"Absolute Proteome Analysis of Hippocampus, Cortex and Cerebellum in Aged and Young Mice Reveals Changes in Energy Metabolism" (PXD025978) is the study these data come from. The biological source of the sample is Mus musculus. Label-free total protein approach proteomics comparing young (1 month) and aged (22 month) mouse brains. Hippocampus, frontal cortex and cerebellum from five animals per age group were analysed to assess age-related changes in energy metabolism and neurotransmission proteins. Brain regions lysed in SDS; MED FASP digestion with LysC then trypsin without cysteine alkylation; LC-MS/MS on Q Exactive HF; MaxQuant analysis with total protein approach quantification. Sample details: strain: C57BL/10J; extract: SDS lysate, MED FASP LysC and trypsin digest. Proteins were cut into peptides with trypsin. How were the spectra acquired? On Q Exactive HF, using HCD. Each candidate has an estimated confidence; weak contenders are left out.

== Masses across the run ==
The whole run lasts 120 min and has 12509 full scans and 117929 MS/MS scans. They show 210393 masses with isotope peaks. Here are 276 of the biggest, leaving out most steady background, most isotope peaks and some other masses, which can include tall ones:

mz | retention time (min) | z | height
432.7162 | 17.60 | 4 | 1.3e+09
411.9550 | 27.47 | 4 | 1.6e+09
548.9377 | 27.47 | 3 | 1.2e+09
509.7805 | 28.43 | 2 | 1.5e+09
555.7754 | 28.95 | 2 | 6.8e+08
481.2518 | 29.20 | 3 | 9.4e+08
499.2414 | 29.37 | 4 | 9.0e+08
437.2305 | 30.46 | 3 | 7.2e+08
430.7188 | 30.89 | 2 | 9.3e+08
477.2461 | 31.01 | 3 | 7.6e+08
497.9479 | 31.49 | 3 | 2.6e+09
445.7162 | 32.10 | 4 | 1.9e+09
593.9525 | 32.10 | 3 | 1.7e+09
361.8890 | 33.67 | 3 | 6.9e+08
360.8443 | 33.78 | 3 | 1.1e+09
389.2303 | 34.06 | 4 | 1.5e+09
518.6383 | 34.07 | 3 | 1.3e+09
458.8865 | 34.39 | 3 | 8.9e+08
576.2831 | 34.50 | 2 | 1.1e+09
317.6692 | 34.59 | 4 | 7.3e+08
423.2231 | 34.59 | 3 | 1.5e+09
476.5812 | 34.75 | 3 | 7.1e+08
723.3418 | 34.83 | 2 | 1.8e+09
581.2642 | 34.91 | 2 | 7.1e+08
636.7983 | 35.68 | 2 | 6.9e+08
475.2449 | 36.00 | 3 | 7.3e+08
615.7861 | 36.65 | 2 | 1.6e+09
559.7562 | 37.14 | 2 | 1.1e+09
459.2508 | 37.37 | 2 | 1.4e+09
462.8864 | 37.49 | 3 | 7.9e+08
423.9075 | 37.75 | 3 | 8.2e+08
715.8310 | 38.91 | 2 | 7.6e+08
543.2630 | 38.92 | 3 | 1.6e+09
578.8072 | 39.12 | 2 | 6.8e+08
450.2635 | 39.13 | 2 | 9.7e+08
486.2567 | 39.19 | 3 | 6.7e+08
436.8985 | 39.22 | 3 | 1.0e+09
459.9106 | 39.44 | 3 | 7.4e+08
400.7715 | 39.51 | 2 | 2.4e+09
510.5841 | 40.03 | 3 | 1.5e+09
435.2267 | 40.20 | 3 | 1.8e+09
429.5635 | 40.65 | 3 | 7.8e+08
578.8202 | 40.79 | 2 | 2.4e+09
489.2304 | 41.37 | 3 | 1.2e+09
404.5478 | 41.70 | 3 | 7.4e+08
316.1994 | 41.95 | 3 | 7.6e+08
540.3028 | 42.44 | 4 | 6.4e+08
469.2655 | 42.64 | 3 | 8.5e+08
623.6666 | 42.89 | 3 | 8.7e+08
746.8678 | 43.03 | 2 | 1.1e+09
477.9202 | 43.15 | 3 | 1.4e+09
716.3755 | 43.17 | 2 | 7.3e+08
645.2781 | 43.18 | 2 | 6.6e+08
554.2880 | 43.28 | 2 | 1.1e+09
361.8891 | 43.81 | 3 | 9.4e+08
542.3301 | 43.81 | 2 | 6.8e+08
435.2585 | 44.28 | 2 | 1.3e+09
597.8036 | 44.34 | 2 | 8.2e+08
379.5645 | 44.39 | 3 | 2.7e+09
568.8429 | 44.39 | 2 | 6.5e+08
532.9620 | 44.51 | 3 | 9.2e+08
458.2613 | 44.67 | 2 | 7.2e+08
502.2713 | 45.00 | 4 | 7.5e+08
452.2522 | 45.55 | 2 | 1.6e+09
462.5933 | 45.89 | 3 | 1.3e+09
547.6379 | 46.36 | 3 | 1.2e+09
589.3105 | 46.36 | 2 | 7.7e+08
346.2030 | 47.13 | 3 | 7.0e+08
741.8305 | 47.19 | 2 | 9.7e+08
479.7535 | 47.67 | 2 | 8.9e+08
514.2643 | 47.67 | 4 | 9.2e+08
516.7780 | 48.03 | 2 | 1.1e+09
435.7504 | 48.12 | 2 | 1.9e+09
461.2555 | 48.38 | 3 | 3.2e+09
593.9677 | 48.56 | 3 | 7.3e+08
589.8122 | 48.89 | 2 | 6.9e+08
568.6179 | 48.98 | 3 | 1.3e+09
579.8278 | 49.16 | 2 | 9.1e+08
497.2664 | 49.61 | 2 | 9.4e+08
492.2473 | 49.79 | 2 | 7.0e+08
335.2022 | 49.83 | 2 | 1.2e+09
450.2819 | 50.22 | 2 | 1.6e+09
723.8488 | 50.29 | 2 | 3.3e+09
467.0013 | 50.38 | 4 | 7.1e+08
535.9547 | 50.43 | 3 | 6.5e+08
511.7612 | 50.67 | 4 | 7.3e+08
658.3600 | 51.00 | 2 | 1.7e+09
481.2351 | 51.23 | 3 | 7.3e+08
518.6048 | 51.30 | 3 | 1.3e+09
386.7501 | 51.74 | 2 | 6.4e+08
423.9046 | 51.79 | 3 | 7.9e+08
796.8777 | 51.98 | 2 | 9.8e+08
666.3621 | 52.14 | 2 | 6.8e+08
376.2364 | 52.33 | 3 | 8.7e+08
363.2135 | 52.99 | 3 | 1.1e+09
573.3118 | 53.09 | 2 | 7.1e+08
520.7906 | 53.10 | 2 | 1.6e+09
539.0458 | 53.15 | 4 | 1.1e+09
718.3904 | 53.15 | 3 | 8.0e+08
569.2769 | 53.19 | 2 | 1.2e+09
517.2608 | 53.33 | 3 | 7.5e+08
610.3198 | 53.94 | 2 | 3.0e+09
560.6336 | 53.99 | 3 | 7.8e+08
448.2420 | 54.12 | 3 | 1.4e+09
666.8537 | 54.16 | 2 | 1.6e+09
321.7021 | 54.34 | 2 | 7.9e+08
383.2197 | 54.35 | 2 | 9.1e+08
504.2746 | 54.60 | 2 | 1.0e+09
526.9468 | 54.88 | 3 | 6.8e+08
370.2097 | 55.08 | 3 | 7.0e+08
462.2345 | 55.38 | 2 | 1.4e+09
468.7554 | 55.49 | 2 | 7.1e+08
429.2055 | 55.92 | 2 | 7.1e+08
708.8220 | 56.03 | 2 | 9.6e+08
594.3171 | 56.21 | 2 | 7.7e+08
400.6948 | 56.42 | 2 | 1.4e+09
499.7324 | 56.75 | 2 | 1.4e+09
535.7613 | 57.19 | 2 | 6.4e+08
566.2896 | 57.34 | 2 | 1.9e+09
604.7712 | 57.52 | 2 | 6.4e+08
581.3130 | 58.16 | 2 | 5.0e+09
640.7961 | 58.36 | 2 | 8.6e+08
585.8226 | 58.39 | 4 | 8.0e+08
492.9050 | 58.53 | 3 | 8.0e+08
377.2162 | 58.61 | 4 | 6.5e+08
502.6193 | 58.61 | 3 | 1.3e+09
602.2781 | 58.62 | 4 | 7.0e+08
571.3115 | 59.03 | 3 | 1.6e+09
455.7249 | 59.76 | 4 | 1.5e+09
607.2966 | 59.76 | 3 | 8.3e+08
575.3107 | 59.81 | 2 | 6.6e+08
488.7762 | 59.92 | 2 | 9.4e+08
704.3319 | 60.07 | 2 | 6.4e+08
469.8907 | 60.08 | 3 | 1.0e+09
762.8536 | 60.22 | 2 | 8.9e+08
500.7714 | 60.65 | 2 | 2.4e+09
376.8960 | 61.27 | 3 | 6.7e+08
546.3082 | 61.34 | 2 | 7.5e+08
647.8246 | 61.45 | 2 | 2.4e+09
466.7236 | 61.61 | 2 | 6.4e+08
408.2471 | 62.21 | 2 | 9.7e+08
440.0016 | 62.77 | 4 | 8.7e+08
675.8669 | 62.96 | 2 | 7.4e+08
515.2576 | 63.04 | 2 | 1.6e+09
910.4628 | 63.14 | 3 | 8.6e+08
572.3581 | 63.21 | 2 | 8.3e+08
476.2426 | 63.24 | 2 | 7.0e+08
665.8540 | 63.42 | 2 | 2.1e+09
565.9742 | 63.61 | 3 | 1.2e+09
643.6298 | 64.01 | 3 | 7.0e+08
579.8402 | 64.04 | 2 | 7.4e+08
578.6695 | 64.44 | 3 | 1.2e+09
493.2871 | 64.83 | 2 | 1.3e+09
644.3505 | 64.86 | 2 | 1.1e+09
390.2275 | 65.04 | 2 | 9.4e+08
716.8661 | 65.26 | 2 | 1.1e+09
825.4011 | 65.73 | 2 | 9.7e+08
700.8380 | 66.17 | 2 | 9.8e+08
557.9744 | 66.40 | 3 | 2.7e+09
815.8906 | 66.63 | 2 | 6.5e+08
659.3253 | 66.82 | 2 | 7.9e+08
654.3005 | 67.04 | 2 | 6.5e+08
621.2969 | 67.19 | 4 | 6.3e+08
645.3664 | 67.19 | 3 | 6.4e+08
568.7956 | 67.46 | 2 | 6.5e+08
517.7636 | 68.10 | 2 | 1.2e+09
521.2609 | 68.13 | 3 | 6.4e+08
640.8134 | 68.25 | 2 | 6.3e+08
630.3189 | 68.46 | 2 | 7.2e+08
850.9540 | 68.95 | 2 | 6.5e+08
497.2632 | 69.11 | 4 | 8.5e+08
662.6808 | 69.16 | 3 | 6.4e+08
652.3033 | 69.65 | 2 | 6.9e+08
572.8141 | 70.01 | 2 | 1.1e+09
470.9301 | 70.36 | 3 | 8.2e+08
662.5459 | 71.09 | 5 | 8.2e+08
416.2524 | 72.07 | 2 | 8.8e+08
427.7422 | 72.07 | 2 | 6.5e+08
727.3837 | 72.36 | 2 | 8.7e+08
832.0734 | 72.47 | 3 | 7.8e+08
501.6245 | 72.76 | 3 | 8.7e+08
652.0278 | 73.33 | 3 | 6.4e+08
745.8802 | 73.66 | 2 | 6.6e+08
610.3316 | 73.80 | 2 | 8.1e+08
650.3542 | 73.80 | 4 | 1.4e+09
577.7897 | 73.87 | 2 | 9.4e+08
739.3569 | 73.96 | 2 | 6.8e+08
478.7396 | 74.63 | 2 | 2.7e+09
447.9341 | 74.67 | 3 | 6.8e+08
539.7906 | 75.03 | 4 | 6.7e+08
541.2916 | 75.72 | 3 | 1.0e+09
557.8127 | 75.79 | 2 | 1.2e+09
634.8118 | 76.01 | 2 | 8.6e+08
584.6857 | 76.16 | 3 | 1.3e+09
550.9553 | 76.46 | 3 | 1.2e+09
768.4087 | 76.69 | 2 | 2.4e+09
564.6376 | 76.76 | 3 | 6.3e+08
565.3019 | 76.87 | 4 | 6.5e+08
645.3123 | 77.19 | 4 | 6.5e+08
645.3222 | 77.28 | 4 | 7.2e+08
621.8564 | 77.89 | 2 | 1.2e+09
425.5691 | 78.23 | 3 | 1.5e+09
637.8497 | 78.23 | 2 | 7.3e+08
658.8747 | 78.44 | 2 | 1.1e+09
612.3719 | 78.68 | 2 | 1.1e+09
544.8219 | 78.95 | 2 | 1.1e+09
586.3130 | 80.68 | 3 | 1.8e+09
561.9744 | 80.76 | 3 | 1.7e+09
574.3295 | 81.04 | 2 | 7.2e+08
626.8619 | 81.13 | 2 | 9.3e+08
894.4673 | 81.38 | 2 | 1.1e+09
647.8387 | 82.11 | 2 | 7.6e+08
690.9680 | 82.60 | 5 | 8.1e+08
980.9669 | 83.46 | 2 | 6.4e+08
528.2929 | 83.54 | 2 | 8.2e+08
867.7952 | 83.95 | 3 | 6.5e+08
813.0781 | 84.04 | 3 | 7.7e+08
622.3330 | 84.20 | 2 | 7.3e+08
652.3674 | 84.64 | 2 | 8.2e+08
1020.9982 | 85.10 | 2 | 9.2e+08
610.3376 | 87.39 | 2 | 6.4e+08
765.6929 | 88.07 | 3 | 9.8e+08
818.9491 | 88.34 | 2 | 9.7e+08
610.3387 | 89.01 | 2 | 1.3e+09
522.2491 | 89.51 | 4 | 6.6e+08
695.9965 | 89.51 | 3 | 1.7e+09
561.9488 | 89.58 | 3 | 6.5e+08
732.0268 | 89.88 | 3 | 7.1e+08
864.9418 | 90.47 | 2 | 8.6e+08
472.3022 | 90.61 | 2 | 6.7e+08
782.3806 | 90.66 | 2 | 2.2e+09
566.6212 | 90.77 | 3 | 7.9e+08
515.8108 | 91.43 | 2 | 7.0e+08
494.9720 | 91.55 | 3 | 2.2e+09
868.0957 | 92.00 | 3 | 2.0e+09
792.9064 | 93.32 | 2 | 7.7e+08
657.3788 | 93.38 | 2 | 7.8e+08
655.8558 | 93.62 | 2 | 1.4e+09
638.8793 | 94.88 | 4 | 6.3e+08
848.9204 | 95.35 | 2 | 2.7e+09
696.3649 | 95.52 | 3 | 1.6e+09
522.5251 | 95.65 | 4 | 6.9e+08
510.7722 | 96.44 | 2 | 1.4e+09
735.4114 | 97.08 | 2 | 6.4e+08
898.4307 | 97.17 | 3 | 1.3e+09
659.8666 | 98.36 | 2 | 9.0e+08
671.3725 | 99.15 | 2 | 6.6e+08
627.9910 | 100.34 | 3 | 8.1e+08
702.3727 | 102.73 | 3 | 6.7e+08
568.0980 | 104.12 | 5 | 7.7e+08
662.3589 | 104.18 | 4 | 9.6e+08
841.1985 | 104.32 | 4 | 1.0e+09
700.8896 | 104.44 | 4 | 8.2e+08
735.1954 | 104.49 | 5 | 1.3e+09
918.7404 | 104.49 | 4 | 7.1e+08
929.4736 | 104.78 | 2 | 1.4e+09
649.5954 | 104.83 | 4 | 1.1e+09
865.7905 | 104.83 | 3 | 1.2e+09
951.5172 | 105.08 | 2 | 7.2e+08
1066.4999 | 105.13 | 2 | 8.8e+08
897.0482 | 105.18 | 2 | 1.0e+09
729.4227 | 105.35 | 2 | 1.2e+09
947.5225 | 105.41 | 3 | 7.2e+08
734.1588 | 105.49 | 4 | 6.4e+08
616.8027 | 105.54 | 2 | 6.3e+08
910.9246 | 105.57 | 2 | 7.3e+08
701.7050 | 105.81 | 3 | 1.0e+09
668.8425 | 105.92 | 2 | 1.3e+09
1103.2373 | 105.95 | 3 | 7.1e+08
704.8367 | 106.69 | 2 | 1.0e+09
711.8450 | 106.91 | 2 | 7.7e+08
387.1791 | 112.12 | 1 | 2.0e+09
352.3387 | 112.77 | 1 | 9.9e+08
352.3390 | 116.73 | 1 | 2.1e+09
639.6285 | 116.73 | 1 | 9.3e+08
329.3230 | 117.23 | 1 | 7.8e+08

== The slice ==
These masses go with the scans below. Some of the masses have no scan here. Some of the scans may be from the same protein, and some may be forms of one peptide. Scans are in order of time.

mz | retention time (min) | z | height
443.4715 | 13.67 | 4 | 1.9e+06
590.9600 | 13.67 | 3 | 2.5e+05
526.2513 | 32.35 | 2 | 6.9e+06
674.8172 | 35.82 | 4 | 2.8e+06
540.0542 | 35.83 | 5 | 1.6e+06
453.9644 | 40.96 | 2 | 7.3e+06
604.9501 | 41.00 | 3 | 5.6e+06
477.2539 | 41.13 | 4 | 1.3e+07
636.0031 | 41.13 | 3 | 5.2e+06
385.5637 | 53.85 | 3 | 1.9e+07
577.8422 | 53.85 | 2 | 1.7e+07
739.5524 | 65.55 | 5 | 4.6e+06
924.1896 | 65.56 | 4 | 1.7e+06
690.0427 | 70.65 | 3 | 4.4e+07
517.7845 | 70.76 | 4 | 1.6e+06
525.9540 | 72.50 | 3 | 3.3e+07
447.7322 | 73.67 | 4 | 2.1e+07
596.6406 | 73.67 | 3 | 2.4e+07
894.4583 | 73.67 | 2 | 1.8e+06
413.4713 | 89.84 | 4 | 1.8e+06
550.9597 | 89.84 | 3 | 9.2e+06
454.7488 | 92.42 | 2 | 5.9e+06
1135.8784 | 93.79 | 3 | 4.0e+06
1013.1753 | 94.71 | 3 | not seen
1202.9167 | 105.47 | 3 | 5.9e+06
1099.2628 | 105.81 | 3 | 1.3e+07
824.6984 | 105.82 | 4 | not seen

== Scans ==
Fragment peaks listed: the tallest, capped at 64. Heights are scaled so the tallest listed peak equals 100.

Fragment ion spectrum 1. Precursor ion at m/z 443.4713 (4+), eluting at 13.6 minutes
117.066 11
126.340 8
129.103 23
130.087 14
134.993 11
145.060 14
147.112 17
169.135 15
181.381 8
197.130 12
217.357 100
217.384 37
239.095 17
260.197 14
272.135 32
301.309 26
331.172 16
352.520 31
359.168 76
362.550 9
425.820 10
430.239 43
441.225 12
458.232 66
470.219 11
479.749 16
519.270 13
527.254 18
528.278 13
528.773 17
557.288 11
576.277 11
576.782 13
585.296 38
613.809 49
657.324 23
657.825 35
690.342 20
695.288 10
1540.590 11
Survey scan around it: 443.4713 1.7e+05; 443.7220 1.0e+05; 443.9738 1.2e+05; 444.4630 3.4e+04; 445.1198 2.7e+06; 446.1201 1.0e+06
Best candidate: RDSVSGGGPCTNRSHLK
Est. probability: 0.99
Fragment matches:
ion	m/z
int. SG-CO	117.066
y1-H2O	129.103
y1-NH3	130.087
int. SG	145.060
y1	147.112
y2	260.197
b2	272.135
a3	331.172
y9^3+	352.520
b3	359.168
a4	430.239
b4	458.232
y8^2+	479.749
y9-H2O^2+	519.270
b5-H2O	527.254
y9^2+	528.278
y11-NH3^2+	576.782
y11^2+	585.296
y12^2+	613.809
y13^2+	657.324
y13^2+ iso1	657.825

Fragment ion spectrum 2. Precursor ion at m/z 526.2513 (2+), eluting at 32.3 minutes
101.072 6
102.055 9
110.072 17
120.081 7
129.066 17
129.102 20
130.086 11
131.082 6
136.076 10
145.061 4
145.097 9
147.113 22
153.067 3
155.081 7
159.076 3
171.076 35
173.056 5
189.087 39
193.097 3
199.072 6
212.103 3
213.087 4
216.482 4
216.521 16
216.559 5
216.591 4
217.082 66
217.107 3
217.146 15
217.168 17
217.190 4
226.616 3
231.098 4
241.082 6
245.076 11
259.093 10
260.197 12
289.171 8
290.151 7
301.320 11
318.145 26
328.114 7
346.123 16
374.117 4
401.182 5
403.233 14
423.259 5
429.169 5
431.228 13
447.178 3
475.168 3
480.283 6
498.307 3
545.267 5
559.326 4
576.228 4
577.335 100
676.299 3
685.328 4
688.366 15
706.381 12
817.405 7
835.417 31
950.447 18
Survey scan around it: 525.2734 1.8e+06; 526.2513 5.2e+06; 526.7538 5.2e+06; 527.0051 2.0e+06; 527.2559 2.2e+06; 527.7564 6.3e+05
Best candidate: TDEEPGYIK
Est. probability: 0.99
Fragment matches:
ion	m/z
immonium E	102.055
y1-H2O	129.102
y1-NH3	130.086
immonium Y	136.076
y1	147.113
int. PG	155.081
a2	189.087
b2-H2O	199.072
b2	217.082
int. EE-CO	231.098
int. EE-H2O	241.082
int. DE	245.076
int. EE	259.093
y2	260.197
y5^2+	289.171
int. PGY	318.145
b3-H2O	328.114
b3	346.123
int. DEE	374.117
y3	423.259
int. PGYI	431.228
b4	475.168
y4	480.283
y5	577.335
y6-H2O	688.366
y6	706.381
y7-H2O	817.405
y7	835.417
y8	950.447

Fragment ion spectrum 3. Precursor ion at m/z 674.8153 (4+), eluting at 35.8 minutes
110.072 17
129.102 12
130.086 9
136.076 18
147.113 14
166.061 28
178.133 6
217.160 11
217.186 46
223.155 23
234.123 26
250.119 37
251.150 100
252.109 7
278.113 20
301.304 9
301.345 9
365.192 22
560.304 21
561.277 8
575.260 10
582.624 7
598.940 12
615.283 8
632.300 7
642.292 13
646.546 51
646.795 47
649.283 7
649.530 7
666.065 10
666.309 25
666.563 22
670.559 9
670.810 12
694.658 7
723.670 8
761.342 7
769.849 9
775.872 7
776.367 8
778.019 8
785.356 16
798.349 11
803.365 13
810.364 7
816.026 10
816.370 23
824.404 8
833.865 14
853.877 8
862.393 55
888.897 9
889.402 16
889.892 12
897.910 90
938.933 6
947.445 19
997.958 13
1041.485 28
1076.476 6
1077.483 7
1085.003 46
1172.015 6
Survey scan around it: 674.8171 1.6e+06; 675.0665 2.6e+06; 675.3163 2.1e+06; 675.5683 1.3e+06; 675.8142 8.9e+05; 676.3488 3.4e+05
Best candidate: LHNYSSTVAGQNSGRQACIRCEACK
Est. probability: 0.90
Fragment matches:
ion	m/z
immonium H	110.072
y1-H2O	129.102
y1-NH3	130.086
immonium Y	136.076
y1	147.113
a2	223.155
y2	250.119
b2	251.150
int. HN	252.109
int. NY	278.113
b3	365.192
y16^3+	575.260
y17^3+	598.940
b5	615.283
y11-NH3^2+	632.300
y24^4+	646.546
y24^4+ iso1	646.795
parent-NH3^4+	670.559
parent-NH3^4+ iso1	670.810
y20^3+	694.658
y21^3+	723.670
y14-NH3^2+	761.342
y14^2+	769.849
y22^3+	778.019
b7-H2O	785.356
b7	803.365
y23^3+	816.026
b23^3+	816.370
y16-NH3^2+	853.877
y16^2+	862.393
y17-H2O^2+	888.897
y17-NH3^2+	889.402
y17^2+	897.910
y18-NH3^2+	938.933
y18^2+	947.445
y19^2+	997.958
y20^2+	1041.485
y21-NH3^2+	1076.476
y21^2+	1085.003

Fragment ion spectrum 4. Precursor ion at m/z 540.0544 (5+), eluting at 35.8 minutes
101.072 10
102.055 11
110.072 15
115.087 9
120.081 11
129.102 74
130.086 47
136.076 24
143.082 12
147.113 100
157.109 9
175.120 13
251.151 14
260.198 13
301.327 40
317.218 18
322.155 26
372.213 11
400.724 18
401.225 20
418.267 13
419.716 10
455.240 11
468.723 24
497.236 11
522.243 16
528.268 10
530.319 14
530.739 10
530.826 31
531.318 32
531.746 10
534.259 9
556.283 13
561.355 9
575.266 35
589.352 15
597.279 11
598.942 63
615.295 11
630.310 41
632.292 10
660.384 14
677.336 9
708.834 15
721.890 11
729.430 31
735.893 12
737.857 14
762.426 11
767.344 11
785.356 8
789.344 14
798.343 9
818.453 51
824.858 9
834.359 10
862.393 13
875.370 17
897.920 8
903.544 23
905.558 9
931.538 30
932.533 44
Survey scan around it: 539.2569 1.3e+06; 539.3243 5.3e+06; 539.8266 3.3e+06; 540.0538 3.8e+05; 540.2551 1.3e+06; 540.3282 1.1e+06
The same neutral mass as scan 3, in a different charge state and at about the same time. The peaks in common include that scan's b2, b5, y1, y16^2+, y16^3+, y17^2+ and y17^3+.
Best candidate: LHNYSSTVAGQNSGRQACIRCEACK
Est. probability: 0.90
Fragment matches:
ion	m/z
immonium Q	101.072
immonium E	102.055
immonium H	110.072
y1-H2O	129.102
y1-NH3	130.086
immonium Y	136.076
y1	147.113
b2	251.151
y16^3+	575.266
b5-H2O	597.279
y17^3+	598.942
b5	615.295
y11-NH3^2+	632.292
b14^2+	708.834
b7-H2O	785.356
y16^2+	862.393
y17^2+	897.920

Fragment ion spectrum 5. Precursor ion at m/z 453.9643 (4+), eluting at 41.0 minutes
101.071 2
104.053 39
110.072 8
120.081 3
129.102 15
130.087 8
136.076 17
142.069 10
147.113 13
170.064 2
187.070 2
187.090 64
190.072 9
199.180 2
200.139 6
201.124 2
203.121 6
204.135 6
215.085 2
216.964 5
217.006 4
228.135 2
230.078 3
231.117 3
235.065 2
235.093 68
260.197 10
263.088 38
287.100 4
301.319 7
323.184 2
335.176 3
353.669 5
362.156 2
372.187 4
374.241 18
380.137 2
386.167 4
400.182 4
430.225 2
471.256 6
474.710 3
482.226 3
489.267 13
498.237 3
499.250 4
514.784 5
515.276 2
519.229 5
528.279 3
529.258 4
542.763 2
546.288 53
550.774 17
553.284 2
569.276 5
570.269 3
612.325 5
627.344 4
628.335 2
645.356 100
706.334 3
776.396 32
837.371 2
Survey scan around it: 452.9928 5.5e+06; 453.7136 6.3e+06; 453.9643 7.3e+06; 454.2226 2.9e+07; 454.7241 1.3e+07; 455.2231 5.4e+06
Best candidate: NIRNNYAEMHAYMGK at M+1
Est. probability: 0.99
Fragment matches:
ion	m/z
immonium M	104.053
immonium H	110.072
y1-H2O	129.102
y1-NH3	130.087
immonium Y	136.076
y1	147.113
a2	200.139
y2	204.135
b2	228.135
y3	335.176
y6^2+	353.669
y8-H2O^2+	474.710
y4	498.237
y9^2+	519.229
y5	569.276
b5	612.325
y6	706.334
y7	837.371

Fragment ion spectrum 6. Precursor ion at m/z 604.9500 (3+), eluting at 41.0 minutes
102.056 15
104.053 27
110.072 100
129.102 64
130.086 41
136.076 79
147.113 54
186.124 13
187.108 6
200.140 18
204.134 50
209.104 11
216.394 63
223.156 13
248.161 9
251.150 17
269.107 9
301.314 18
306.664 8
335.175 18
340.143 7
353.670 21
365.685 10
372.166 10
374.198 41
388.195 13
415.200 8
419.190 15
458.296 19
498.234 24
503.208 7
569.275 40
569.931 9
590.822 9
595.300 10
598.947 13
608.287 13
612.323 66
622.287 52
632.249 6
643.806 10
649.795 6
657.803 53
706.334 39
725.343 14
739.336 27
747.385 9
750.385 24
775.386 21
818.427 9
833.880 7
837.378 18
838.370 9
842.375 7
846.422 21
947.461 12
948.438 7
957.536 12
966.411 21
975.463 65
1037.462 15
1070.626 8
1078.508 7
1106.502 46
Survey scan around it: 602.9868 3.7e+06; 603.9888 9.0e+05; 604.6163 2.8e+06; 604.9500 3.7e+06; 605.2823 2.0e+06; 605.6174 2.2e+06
Best candidate: NIRNNYAEMHAYMGK at M+1
Est. probability: 0.99
Fragment matches:
ion	m/z
immonium E	102.056
immonium M	104.053
immonium H	110.072
y1-H2O	129.102
y1-NH3	130.086
immonium Y	136.076
y1	147.113
y2-H2O	186.124
y2-NH3	187.108
a2	200.140
y2	204.134
int. HA	209.104
int. MH	269.107
b5^2+	306.664
y3	335.175
int. MHA	340.143
y6^2+	353.670
int. HAY	372.166
b6^2+	388.195
b7-NH3^2+	415.200
y7^2+	419.190
y4	498.234
int. MHAY	503.208
y5	569.275
b5-NH3	595.300
b5	612.323
b10^2+	622.287
b11^2+	657.803
y6	706.334
b12^2+	739.336
a6	747.385
b6	775.386
a7	818.427
y7	837.378
b7	846.422
y8	966.411
b8	975.463
y9	1037.462
a9	1078.508
b9	1106.502

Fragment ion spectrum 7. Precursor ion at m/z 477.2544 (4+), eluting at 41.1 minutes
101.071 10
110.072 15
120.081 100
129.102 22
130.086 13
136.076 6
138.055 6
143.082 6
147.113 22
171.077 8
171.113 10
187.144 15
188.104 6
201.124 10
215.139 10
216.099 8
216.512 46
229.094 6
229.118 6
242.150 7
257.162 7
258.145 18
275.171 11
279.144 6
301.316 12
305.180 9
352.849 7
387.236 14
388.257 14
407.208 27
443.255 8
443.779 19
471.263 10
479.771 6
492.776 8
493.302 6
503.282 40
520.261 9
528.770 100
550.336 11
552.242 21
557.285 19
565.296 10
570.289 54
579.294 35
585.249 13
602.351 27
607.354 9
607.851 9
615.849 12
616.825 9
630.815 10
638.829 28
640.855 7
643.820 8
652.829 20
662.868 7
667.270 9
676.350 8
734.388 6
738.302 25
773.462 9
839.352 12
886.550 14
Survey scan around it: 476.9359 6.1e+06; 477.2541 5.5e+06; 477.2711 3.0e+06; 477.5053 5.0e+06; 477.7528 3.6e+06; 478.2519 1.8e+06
Best candidate: LRRQHSYDTFVDLQK
Est. probability: 0.99
Fragment matches:
ion	m/z
immonium Q	101.071
immonium H	110.072
immonium F	120.081
y1-H2O	129.102
y1-NH3	130.086
immonium Y	136.076
y1	147.113
int. DL-CO	201.124
int. DL	229.118
int. LQ	242.150
y2-H2O	257.162
y2-NH3	258.145
y2	275.171
b8^3+	352.849
y3	388.257
y4	503.282
b8-NH3^2+	520.261
b8^2+	528.770
b9-H2O^2+	570.289
b9^2+	579.294
y5	602.351
b10-H2O^2+	643.820
b10^2+	652.829

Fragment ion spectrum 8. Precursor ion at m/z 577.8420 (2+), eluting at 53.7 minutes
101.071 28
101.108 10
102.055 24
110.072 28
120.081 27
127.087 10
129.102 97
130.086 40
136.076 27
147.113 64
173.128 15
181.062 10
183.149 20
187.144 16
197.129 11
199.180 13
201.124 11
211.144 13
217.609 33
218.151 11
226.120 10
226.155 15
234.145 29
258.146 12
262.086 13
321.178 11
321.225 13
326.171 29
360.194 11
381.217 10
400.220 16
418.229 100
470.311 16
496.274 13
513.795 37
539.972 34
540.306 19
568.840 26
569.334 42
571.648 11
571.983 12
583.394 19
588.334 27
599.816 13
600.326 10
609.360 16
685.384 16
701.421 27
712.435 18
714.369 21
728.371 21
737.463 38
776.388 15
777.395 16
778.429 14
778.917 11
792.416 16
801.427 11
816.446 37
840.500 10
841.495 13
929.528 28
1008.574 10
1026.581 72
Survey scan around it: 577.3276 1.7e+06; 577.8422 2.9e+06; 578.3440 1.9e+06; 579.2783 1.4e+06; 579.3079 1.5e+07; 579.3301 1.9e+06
Best candidate: KPLDIGLPSSK
Est. probability: 0.99
Fragment matches:
ion	m/z
a1	101.108
y1-H2O	129.102
y1-NH3	130.086
y1	147.113
int. PL-CO	183.149
int. PL	211.144
b2	226.155
y2	234.145
y3	321.178
b3-H2O	321.225
int. PLD	326.171
y4-H2O	400.220
y4	418.229
b10-NH3^2+	496.274
y10^2+	513.795
parent-H2O^2+	568.840
parent-NH3^2+	569.334
y6	588.334
int. PLDIGL	609.360
y7	701.421
y8	816.446
y9	929.528
b10	1008.574
y10	1026.581

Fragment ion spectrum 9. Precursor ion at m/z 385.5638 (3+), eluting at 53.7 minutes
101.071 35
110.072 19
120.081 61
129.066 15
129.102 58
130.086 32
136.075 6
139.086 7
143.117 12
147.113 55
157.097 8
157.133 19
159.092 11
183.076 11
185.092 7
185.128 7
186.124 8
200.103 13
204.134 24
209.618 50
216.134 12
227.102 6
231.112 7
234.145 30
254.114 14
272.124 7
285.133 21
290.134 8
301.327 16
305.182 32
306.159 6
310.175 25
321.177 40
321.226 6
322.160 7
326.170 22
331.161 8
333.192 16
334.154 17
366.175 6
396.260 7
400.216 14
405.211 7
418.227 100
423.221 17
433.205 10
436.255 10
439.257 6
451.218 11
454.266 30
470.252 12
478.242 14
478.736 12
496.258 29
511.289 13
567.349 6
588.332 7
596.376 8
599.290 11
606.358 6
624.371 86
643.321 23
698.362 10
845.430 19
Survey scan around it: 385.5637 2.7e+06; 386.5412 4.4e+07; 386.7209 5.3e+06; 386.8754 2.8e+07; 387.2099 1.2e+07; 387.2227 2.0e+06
The same neutral mass as scan 8, at another charge and at about the same time. Recurring here: scan 8's y1, y2, y3, y4 and y6.
Best candidate: KPLDIGLPSSK
Est. probability: 0.99
Fragment matches:
ion	m/z
y1-H2O	129.102
y1-NH3	130.086
y1	147.113
y4^2+	209.618
y2-H2O	216.134
y2	234.145
int. PSS-H2O	254.114
int. PSS	272.124
y3	321.177
b3-H2O	321.226
int. PLD	326.170
y4-H2O	400.216
y4	418.227
b4-H2O	436.255
int. PLDI	439.257
b4	454.266
b5	567.349
y6	588.332
a6	596.376
b6-H2O	606.358
b6	624.371
Probable co-eluting peptide: LAQFVEHWK [z=3] - b2 185.128, y2 333.192, y3 470.252, y4 599.290, y5 698.362, y6 845.430

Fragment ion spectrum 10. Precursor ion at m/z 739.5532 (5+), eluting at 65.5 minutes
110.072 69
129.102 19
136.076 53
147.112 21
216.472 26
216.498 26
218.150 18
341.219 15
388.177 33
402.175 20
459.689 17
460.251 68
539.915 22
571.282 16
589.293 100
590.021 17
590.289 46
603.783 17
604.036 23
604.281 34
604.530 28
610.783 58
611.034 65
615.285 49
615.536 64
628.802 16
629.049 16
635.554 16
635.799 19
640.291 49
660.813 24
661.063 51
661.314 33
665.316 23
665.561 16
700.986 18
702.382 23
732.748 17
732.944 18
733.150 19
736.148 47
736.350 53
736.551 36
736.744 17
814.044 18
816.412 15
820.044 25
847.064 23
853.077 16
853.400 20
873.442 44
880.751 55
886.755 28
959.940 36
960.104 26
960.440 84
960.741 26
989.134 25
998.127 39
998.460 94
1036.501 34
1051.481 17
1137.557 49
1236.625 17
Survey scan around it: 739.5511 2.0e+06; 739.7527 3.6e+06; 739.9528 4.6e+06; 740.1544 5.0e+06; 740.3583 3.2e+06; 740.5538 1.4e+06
Best candidate: SDRYSGHDDLIRSDVSDISTHTVTYGNIEGNAAK
Est. probability: 0.90
Fragment matches:
ion	m/z
immonium H	110.072
y1-H2O	129.102
immonium Y	136.076
y1	147.112
y2	218.150
b7^2+	402.175
b8^2+	459.689
y5	460.251
b14^3+	539.915
y6-H2O	571.282
y6	589.293
b17^3+	640.291
y7	702.382
parent-NH3^5+	736.148
parent-NH3^5+ iso1	736.350
parent-NH3^5+ iso2	736.551
y8	816.412
b22^3+	820.044
b23^3+	853.077
y9	873.442
b24^3+	886.755
b17^2+	959.940
b26^3+	960.104
b26^3+ iso1	960.440
b27^3+	998.127
b27^3+ iso1	998.460
y10	1036.501
b19-NH3^2+	1051.481
y11	1137.557
y12	1236.625

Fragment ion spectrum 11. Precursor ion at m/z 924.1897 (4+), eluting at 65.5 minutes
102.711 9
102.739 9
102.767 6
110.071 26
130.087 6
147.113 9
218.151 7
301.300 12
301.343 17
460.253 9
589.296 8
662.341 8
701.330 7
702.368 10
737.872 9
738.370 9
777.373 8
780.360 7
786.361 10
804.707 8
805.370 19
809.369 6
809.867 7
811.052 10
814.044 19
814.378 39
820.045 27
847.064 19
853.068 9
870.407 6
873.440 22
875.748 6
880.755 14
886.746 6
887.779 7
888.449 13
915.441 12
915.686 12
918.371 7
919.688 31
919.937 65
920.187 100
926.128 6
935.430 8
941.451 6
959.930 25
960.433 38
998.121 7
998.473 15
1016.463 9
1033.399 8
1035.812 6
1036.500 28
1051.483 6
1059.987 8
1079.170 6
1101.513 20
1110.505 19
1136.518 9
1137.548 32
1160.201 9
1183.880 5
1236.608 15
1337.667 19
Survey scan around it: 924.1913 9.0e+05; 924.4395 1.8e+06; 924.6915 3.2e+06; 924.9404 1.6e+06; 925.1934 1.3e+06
The same neutral mass as scan 10, in a different charge state and at about the same time. Recurring here: scan 10's y2, y5, y6, y7, y9, y10, y11 and y12.
Best candidate: SDRYSGHDDLIRSDVSDISTHTVTYGNIEGNAAK
Est. probability: 0.99
Fragment matches:
ion	m/z
immonium H	110.071
y1-NH3	130.087
y1	147.113
y2	218.151
y5	460.253
y6	589.296
y7	702.368
y14^2+	737.872
y14^2+ iso1	738.370
b21^3+	786.361
b14^2+	809.369
b14^2+ iso1	809.867
b22^3+	820.045
b23^3+	853.068
y9	873.440
b24^3+	886.746
y25^3+	887.779
y17^2+	888.449
b8	918.371
parent-H2O^4+	919.688
parent-NH3^4+	919.937
parent-NH3^4+ iso1	920.187
y26^3+	926.128
b17^2+	959.930
b17^2+ iso1	960.433
b27^3+	998.121
b18^2+	1016.463
b9	1033.399
b28^3+	1035.812
y10	1036.500
b19-NH3^2+	1051.483
b19^2+	1059.987
b20-H2O^2+	1101.513
b20^2+	1110.505
y11	1137.548
y12	1236.608
y13	1337.667

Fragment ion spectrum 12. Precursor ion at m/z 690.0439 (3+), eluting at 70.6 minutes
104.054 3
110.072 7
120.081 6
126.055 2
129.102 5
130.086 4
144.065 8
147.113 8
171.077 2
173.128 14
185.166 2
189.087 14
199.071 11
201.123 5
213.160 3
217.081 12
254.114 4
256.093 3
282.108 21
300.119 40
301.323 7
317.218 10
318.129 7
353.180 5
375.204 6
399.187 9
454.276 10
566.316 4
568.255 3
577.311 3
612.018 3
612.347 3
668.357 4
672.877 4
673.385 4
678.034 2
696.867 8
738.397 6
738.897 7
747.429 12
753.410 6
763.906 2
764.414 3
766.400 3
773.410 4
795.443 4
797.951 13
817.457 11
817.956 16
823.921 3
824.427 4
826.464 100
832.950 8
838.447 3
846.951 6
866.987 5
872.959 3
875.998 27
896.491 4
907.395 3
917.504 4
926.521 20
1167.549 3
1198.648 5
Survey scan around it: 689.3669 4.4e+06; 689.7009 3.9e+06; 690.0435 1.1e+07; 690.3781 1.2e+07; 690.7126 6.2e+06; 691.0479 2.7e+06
Best candidate: DTTVGTLSQRITNQVHGLK
Est. probability: 0.99
Fragment matches:
ion	m/z
immonium H	110.072
y1-H2O	129.102
y1-NH3	130.086
y1	147.113
int. TV-CO	173.128
a2	189.087
b2-H2O	199.071
int. TV	201.123
b2	217.081
b3-H2O	300.119
y3	317.218
b3	318.129
b4-H2O	399.187
y4	454.276
y13^2+	747.429
y7	795.443
y14^2+	797.951
y15-H2O^2+	817.457
y15-NH3^2+	817.956
y15^2+	826.464
y16-H2O^2+	866.987
y16^2+	875.998
y8	896.491
y17^2+	926.521

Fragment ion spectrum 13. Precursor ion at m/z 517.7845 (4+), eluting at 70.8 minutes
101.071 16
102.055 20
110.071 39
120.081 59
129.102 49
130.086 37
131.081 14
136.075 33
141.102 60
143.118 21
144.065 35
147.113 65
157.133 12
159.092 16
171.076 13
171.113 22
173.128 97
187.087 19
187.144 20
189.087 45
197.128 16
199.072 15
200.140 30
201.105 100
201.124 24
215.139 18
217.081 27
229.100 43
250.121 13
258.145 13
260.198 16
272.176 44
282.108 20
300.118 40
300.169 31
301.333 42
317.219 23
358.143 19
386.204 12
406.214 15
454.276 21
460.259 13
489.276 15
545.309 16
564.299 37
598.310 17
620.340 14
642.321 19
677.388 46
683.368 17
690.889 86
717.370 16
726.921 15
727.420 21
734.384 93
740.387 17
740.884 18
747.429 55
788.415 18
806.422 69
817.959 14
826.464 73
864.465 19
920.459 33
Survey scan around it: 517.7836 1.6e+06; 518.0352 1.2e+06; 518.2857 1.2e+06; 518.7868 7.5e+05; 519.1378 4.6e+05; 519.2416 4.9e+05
The same neutral mass as scan 12, at another charge and at about the same time. The peaks in common include scan 12's b2, y1, y3, y4, y13^2+ and y15^2+.
Best candidate: DTTVGTLSQRITNQVHGLK
Est. probability: 0.90
Fragment matches:
ion	m/z
immonium Q	101.071
immonium H	110.071
y1-H2O	129.102
y1-NH3	130.086
y1	147.113
a2	189.087
b2-H2O	199.072
b2	217.081
int. TVG	258.145
y2	260.198
b3-H2O	300.118
y3	317.219
y4	454.276
y12^2+	690.889
y13^2+	747.429
y15^2+	826.464

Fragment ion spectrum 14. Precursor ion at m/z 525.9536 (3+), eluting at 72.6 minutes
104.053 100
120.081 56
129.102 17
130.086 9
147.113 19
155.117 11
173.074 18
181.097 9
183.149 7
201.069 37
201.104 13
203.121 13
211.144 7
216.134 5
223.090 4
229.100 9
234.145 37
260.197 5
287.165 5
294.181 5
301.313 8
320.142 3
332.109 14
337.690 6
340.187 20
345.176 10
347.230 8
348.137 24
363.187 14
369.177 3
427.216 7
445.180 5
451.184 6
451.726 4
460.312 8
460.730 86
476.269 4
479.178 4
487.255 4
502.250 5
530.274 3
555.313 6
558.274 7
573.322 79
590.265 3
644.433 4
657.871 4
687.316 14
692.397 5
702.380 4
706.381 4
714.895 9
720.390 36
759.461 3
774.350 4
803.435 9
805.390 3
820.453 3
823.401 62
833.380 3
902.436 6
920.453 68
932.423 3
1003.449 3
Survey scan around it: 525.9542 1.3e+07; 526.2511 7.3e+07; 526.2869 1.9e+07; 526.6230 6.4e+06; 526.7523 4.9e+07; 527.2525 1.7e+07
Best candidate: FNQRGVDDALLSLK
Est. probability: 0.90
Fragment matches:
ion	m/z
immonium F	120.081
y1-H2O	129.102
y1-NH3	130.086
y1	147.113
y2	260.197
y3	347.230
y4	460.312
y6	644.433
y12^2+	657.871
y13^2+	714.895
y7	759.461
b8	932.423
b9	1003.449
Probable co-eluting peptide: MPCFPIESK [z=2] - b2 229.100, y2 234.145, b3 332.109, y3 363.187, y4 476.269, b4 479.178, y5 573.322, y6 720.390, y7 823.401, y8 920.453

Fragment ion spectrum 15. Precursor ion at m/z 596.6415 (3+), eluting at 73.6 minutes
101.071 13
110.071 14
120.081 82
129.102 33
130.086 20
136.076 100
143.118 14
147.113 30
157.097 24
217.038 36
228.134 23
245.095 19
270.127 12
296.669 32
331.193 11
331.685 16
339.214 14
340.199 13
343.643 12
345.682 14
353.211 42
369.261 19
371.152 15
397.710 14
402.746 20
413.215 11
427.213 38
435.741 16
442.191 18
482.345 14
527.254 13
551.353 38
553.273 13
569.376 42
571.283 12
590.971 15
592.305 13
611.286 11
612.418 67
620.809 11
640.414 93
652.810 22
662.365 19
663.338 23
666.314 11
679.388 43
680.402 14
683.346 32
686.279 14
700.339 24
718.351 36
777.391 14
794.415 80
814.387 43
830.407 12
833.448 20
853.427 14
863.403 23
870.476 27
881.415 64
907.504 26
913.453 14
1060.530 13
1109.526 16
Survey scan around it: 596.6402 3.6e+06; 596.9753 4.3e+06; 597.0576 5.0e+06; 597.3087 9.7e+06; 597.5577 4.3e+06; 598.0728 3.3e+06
Best candidate: EGLRDFYLDQFRTK
Est. probability: 0.90
Fragment matches:
ion	m/z
immonium Q	101.071
immonium F	120.081
y1-H2O	129.102
y1-NH3	130.086
immonium Y	136.076
y1	147.113
y5-H2O^2+	331.193
y5-NH3^2+	331.685
y5^2+	340.199
y6^2+	397.710
b5-H2O	553.273
b5	571.283
parent-NH3^3+	590.971
y5-NH3	662.365
y5	679.388
b6-H2O	700.339
b6	718.351
y6-NH3	777.391
y6	794.415
b7-H2O	863.403
b7	881.415
y7	907.504
b9	1109.526

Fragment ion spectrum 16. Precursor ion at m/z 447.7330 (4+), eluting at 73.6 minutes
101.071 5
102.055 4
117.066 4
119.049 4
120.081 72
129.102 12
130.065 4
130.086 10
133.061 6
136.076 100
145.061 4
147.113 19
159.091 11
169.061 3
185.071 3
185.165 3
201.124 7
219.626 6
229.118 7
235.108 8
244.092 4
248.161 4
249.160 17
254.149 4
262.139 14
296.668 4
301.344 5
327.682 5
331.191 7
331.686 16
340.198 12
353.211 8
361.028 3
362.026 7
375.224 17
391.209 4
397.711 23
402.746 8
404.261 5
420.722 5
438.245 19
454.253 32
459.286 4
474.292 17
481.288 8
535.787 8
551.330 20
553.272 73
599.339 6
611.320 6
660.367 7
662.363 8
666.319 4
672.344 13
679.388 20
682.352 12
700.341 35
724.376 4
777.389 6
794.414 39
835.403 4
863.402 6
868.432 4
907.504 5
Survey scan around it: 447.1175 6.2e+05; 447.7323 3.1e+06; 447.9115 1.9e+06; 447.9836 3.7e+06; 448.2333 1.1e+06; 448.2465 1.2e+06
The same neutral mass as scan 15, in a different charge state and at about the same time. Recurring here: that scan's y1, y5, y5^2+, y6, y6^2+ and y7.
Best candidate: EGLRDFYLDQFRTK
Est. probability: 0.99
Fragment matches:
ion	m/z
immonium Q	101.071
a1	102.055
immonium F	120.081
y1-H2O	129.102
y1-NH3	130.086
immonium Y	136.076
y1	147.113
b2-H2O	169.061
int. LD-CO	201.124
b4-H2O^2+	219.626
int. LD	229.118
int. DQ	244.092
y2	248.161
y5-H2O^2+	331.191
y5-NH3^2+	331.686
y5^2+	340.198
y6^2+	397.711
y3	404.261
b4-H2O	438.245
y7^2+	454.253
y8^2+	535.787
y4	551.330
b5-H2O	553.272
y5-NH3	662.363
y5	679.388
b6-H2O	700.341
y6-NH3	777.389
y6	794.414
b7-H2O	863.402
y7	907.504

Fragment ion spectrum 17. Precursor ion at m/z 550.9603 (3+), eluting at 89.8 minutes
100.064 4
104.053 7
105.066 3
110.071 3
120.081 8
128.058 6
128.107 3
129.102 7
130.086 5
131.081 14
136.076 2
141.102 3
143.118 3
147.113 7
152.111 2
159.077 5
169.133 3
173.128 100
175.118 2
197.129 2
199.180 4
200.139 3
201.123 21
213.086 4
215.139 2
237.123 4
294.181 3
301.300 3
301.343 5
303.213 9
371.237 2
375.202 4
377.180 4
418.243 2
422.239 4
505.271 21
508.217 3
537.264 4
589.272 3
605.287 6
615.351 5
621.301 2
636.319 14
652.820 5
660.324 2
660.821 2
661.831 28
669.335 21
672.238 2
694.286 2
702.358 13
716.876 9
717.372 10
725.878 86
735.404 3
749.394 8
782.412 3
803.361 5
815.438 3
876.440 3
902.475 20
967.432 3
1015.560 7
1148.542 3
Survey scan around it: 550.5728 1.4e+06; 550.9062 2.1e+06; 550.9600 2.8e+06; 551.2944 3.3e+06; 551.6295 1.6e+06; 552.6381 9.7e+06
Best candidate: SIITRICDLMSDRK
Est. probability: 0.99
Fragment matches:
ion	m/z
immonium M	104.053
y1-H2O	129.102
y1-NH3	130.086
y1	147.113
y2^2+	152.111
a2	173.128
int. IT-H2O	197.129
b2	201.123
int. IT	215.139
y2	303.213
int. ITR	371.237
y6^2+	375.202
y3	418.243
y4	505.271
y5	636.319
y11-H2O^2+	660.324
y11-NH3^2+	660.821
y11^2+	669.335
y12-H2O^2+	716.876
y12-H2O^2+ iso1	717.372
y12^2+	725.878
y6	749.394
b8	902.475
y8	967.432
b9	1015.560

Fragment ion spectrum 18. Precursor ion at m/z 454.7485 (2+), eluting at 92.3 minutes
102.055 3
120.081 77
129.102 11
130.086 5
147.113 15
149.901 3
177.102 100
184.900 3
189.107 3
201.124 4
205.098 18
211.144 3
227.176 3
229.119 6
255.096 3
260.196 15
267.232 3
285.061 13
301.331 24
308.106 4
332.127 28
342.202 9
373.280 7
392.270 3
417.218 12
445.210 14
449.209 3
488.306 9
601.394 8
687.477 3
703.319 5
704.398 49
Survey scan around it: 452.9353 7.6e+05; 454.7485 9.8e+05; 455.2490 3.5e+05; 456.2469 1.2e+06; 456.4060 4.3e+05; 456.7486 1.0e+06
Best candidate: GFCIDILK
Est. probability: 0.99
Fragment matches:
ion	m/z
immonium F	120.081
y1-H2O	129.102
y1-NH3	130.086
y1	147.113
a2	177.102
int. ID-CO	201.124
b2	205.098
int. IL	227.176
int. ID	229.119
y2	260.196
b3	308.106
int. CID	332.127
int. IDI	342.202
y3	373.280
int. CIDI	445.210
y4	488.306
y5	601.394
y6	704.398

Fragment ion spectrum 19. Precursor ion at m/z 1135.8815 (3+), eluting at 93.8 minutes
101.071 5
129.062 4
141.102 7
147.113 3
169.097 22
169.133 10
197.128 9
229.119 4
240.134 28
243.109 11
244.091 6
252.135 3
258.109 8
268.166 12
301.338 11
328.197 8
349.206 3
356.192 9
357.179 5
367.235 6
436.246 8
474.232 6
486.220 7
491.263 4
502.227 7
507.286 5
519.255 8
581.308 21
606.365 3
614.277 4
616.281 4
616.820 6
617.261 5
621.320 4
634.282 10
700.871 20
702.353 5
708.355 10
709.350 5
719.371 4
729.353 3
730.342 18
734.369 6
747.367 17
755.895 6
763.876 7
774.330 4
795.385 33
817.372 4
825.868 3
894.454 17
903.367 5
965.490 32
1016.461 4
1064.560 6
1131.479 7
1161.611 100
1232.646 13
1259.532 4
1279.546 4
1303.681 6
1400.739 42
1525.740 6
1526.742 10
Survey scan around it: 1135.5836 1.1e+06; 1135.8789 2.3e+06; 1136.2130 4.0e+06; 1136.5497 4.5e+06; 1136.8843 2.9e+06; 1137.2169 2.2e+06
Best candidate: AGNLYDISEDNSLQELDQPAAPVAVSSNASTTK
Est. probability: 0.99
Fragment matches:
ion	m/z
a2	101.071
int. PA-CO	141.102
y1	147.113
int. PA	169.097
int. PV-CO	169.133
int. PV	197.128
int. DI	229.119
int. PAA	240.134
b3	243.109
int. DQ	244.091
int. QE	258.109
int. APV	268.166
a4	328.197
y3	349.206
b4	356.192
int. LDQ	357.179
int. PVAV	367.235
y4	436.246
int. QELD	486.220
a5	491.263
b5-NH3	502.227
b5	519.255
y12^2+	581.308
b6-H2O	616.281
y13^2+	616.820
b6-NH3	617.261
y6	621.320
b6	634.282
y15^2+	700.871
y7	708.355
a7	719.371
b7-H2O	729.353
b7-NH3	730.342
b7	747.367
y16-H2O^2+	755.895
y8	795.385
b8-NH3	817.372
y9	894.454
y10	965.490
y11	1064.560
y12	1161.611
y13	1232.646
b12	1279.546
y14	1303.681
y15	1400.739
y29^2+	1525.740

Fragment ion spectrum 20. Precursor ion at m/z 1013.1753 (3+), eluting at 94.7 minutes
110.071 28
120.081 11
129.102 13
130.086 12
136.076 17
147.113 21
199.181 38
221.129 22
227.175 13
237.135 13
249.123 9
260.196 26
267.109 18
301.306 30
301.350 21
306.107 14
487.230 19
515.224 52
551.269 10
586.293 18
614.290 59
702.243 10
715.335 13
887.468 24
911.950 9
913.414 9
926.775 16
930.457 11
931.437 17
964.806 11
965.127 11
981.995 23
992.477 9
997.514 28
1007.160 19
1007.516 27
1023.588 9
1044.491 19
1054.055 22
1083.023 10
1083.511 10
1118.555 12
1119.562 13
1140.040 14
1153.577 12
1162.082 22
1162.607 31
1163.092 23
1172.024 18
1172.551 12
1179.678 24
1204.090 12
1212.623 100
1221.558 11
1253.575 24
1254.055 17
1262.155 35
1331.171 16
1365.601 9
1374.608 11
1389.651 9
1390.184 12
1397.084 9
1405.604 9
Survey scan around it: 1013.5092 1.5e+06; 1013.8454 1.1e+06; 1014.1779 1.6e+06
Best candidate: TFEHVTSEIGAEEAEEVGVEHLLRDIK
Est. probability: 0.99
Fragment matches:
ion	m/z
immonium H	110.071
immonium F	120.081
y1-H2O	129.102
y1-NH3	130.086
y1	147.113
int. LL-CO	199.181
a2	221.129
int. LL	227.175
int. HV	237.135
b2	249.123
y2	260.196
int. EH	267.109
a4	487.230
b4	515.224
b10^2+	551.269
a5	586.293
b5	614.290
b6	715.335
b8-H2O	913.414
y18^2+	997.514
parent-H2O^3+	1007.160
parent-NH3^3+	1007.516
y8	1023.588
b9	1044.491
y19^2+	1054.055
b10-H2O	1083.511
y20^2+	1118.555
y21-NH3^2+	1153.577
y21^2+	1162.082
b11	1172.551
y10	1179.678
y22-NH3^2+	1204.090
y22^2+	1212.623
y23^2+	1262.155
b25^2+	1389.651

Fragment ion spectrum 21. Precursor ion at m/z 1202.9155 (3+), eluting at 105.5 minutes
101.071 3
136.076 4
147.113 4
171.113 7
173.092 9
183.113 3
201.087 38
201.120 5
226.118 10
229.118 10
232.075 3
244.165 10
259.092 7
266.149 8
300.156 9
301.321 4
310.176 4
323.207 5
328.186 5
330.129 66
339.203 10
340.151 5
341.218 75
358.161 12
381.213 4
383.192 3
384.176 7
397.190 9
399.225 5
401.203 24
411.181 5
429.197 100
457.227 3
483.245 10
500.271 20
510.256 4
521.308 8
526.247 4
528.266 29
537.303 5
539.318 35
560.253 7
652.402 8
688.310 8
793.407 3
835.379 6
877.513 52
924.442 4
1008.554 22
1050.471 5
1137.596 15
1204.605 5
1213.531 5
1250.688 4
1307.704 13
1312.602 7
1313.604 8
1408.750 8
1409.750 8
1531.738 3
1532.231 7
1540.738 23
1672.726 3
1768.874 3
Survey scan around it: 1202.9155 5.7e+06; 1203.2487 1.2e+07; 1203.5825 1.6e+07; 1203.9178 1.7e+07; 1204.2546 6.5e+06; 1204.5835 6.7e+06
Best candidate: AEEVVPPAMYQFSQYVCQQTGLEMPQLPTPPK
Est. probability: 0.99
Fragment matches:
ion	m/z
immonium Q	101.071
immonium Y	136.076
y1	147.113
y3^2+	171.113
a2	173.092
b2	201.087
int. PQ	226.118
int. EV	229.118
int. CQ	232.075
y2	244.165
int. EE	259.092
int. PPA	266.149
int. GLE	300.156
int. EVV-H2O	310.176
y3-H2O	323.207
int. EVV	328.186
b3	330.129
int. PQL	339.203
int. EEV-H2O	340.151
y3	341.218
int. EEV	358.161
int. PPAM	397.190
a4	401.203
b4	429.197
int. EEVV	457.227
a5	500.271
b5-H2O	510.256
y5-H2O	521.308
b5	528.266
int. PQLPT	537.303
y5	539.318
int. PPAMY	560.253
y6	652.402
int. PPAMYQ	688.310
b8	793.407
y8	877.513
b9	924.442
y9	1008.554
y10	1137.596
y11	1250.688
y12	1307.704
y13	1408.750
y13 iso1	1409.750
y27-NH3^2+	1531.738
y27-NH3^2+ iso1	1532.231

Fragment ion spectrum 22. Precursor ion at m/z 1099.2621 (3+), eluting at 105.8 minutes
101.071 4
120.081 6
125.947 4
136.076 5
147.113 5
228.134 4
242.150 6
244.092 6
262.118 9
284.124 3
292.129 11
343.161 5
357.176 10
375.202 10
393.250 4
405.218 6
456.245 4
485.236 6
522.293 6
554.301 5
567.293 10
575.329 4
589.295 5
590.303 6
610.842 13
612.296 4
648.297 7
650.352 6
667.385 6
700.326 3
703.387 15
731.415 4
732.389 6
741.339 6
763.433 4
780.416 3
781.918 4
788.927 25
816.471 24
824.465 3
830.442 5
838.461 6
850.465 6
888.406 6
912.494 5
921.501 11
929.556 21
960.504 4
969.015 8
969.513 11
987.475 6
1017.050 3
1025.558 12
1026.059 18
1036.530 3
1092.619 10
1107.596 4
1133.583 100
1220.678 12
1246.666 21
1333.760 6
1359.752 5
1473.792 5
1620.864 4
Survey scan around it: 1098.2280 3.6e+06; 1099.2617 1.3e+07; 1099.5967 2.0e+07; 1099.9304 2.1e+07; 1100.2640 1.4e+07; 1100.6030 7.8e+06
Best candidate: LPINHQIIYQLQDVFNLLPDASLQEFVK
Est. probability: 0.99
Fragment matches:
ion	m/z
immonium Q	101.071
immonium F	120.081
immonium Y	136.076
y1	147.113
int. IN	228.134
int. QI	242.150
int. QD	244.092
int. FN	262.118
int. PDA	284.124
int. YQ	292.129
int. QDV	343.161
int. LQD	357.176
int. FNL	375.202
y3	393.250
int. LQDV	456.245
int. QLQD	485.236
y4	522.293
y10^2+	567.293
b5	575.329
int. PINHQ	590.303
b10^2+	610.842
int. PDASLQ	612.296
y5	650.352
b11^2+	667.385
b6	703.387
b12^2+	731.415
y6	763.433
b13-NH3^2+	780.416
b13^2+	788.927
b7	816.471
b14^2+	838.461
y7	850.465
y8	921.501
b8	929.556
b16-NH3^2+	960.504
b16^2+	969.015
b16^2+ iso1	969.513
b17-NH3^2+	1017.050
b17^2+	1025.558
b17^2+ iso1	1026.059
y9	1036.530
b9	1092.619
y10	1133.583
b10	1220.678
y11	1246.666
b11	1333.760
y12	1359.752
y13	1473.792
y14	1620.864

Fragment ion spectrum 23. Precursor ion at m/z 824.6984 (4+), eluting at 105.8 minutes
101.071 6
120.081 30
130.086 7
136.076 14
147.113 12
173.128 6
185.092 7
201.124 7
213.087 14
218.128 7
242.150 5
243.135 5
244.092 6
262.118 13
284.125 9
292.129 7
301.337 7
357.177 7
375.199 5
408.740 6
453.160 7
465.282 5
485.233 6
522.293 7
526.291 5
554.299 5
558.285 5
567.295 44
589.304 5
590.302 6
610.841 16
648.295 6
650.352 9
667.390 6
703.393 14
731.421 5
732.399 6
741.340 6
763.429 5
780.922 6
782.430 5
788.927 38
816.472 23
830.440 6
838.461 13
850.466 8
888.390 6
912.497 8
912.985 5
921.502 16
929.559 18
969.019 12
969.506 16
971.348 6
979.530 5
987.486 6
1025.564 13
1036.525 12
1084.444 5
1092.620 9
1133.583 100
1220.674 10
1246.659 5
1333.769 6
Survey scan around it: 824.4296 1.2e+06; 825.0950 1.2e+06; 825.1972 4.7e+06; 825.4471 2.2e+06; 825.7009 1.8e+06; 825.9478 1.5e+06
Same neutral mass as scan 22, in a different charge state and at about the same time. Recurring here: that scan's y5, y6, y7, y8, y9, y10, y10^2+ and y11.
Best candidate: LPINHQIIYQLQDVFNLLPDASLQEFVK
Est. probability: 0.99
Fragment matches:
ion	m/z
immonium Q	101.071
immonium F	120.081
y1-NH3	130.086
immonium Y	136.076
y1	147.113
int. SL-CO	173.128
int. PD-CO	185.092
int. SL	201.124
int. PD	213.087
int. QI	242.150
int. QD	244.092
int. FN	262.118
int. PDA	284.125
int. YQ	292.129
int. LQD	357.177
b7^2+	408.740
b8^2+	465.282
int. QLQD	485.233
y4	522.293
y10-H2O^2+	558.285
y10^2+	567.295
int. PINHQ	590.302
b10^2+	610.841
y5	650.352
b11^2+	667.390
b6	703.393
b12^2+	731.421
y6	763.429
b13^2+	788.927
b7	816.472
b14^2+	838.461
y7	850.466
y8	921.502
b8	929.559
b16^2+	969.019
b17^2+	1025.564
y9	1036.525
b9	1092.620
y10	1133.583
b10	1220.674
y11	1246.659
b11	1333.769

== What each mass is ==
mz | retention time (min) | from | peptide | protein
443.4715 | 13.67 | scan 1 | RDSVSGGGPCTNRSHLK | Grin2b
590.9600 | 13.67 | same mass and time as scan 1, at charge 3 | RDSVSGGGPCTNRSHLK | Grin2b
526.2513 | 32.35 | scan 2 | TDEEPGYIK | Grin2b
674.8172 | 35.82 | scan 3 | LHNYSSTVAGQNSGRQACIRCEACK | Grin2b
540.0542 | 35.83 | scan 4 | LHNYSSTVAGQNSGRQACIRCEACK | Grin2b
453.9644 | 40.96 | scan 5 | NIRNNYAEMHAYMGK at M+1 | Grin2b
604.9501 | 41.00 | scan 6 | NIRNNYAEMHAYMGK at M+1 | Grin2b
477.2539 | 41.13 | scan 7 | LRRQHSYDTFVDLQK | Grin2b
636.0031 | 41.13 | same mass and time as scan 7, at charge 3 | LRRQHSYDTFVDLQK | Grin2b
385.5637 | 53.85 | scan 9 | KPLDIGLPSSK | Grin2b
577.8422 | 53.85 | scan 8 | KPLDIGLPSSK | Grin2b
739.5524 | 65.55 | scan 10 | SDRYSGHDDLIRSDVSDISTHTVTYGNIEGNAAK | Grin2b
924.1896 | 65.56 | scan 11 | SDRYSGHDDLIRSDVSDISTHTVTYGNIEGNAAK | Grin2b
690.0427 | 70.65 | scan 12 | DTTVGTLSQRITNQVHGLK | Psmd7
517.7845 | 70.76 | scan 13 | DTTVGTLSQRITNQVHGLK | Psmd7
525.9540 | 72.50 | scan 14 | FNQRGVDDALLSLK | Grin2b
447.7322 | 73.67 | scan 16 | EGLRDFYLDQFRTK | Grin2b
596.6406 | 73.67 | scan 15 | EGLRDFYLDQFRTK | Grin2b
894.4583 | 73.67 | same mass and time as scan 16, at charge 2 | EGLRDFYLDQFRTK | Grin2b
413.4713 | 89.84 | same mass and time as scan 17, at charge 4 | SIITRICDLMSDRK | Grin2b
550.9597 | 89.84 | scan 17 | SIITRICDLMSDRK | Grin2b
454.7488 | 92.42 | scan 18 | GFCIDILK | Grin2b (or a close relative)
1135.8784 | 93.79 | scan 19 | AGNLYDISEDNSLQELDQPAAPVAVSSNASTTK | Grin2b
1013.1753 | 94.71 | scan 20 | TFEHVTSEIGAEEAEEVGVEHLLRDIK | Psmd7
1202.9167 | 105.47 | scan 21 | AEEVVPPAMYQFSQYVCQQTGLEMPQLPTPPK | Micos13
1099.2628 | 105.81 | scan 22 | LPINHQIIYQLQDVFNLLPDASLQEFVK | Psmd7
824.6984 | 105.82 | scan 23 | LPINHQIIYQLQDVFNLLPDASLQEFVK | Psmd7

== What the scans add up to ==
- Scans 1, 2, 3, 4, 5, 6, 7, 8, 9, 10, 11, 14, 15, 16, 17, 18 and 19: 12 peptides of Glutamate receptor ionotropic, NMDA 2B (Grin2b, Q01097). These scans cover residues 80-93, 446-454, 459-466, 694-722, 1021-1031, 1046-1079, 1127-1140, 1164-1180, 1222-1246, 1248-1280 and 1298-1312 of its 1482 residues. 1 of the peptides could also come from a close relative.
- Scans 12, 13, 20, 22 and 23: 3 peptides of 26S proteasome non-ATPase regulatory subunit 7 (Psmd7, P26516). These scans cover residues 154-199 and 220-247 of its 321 residues.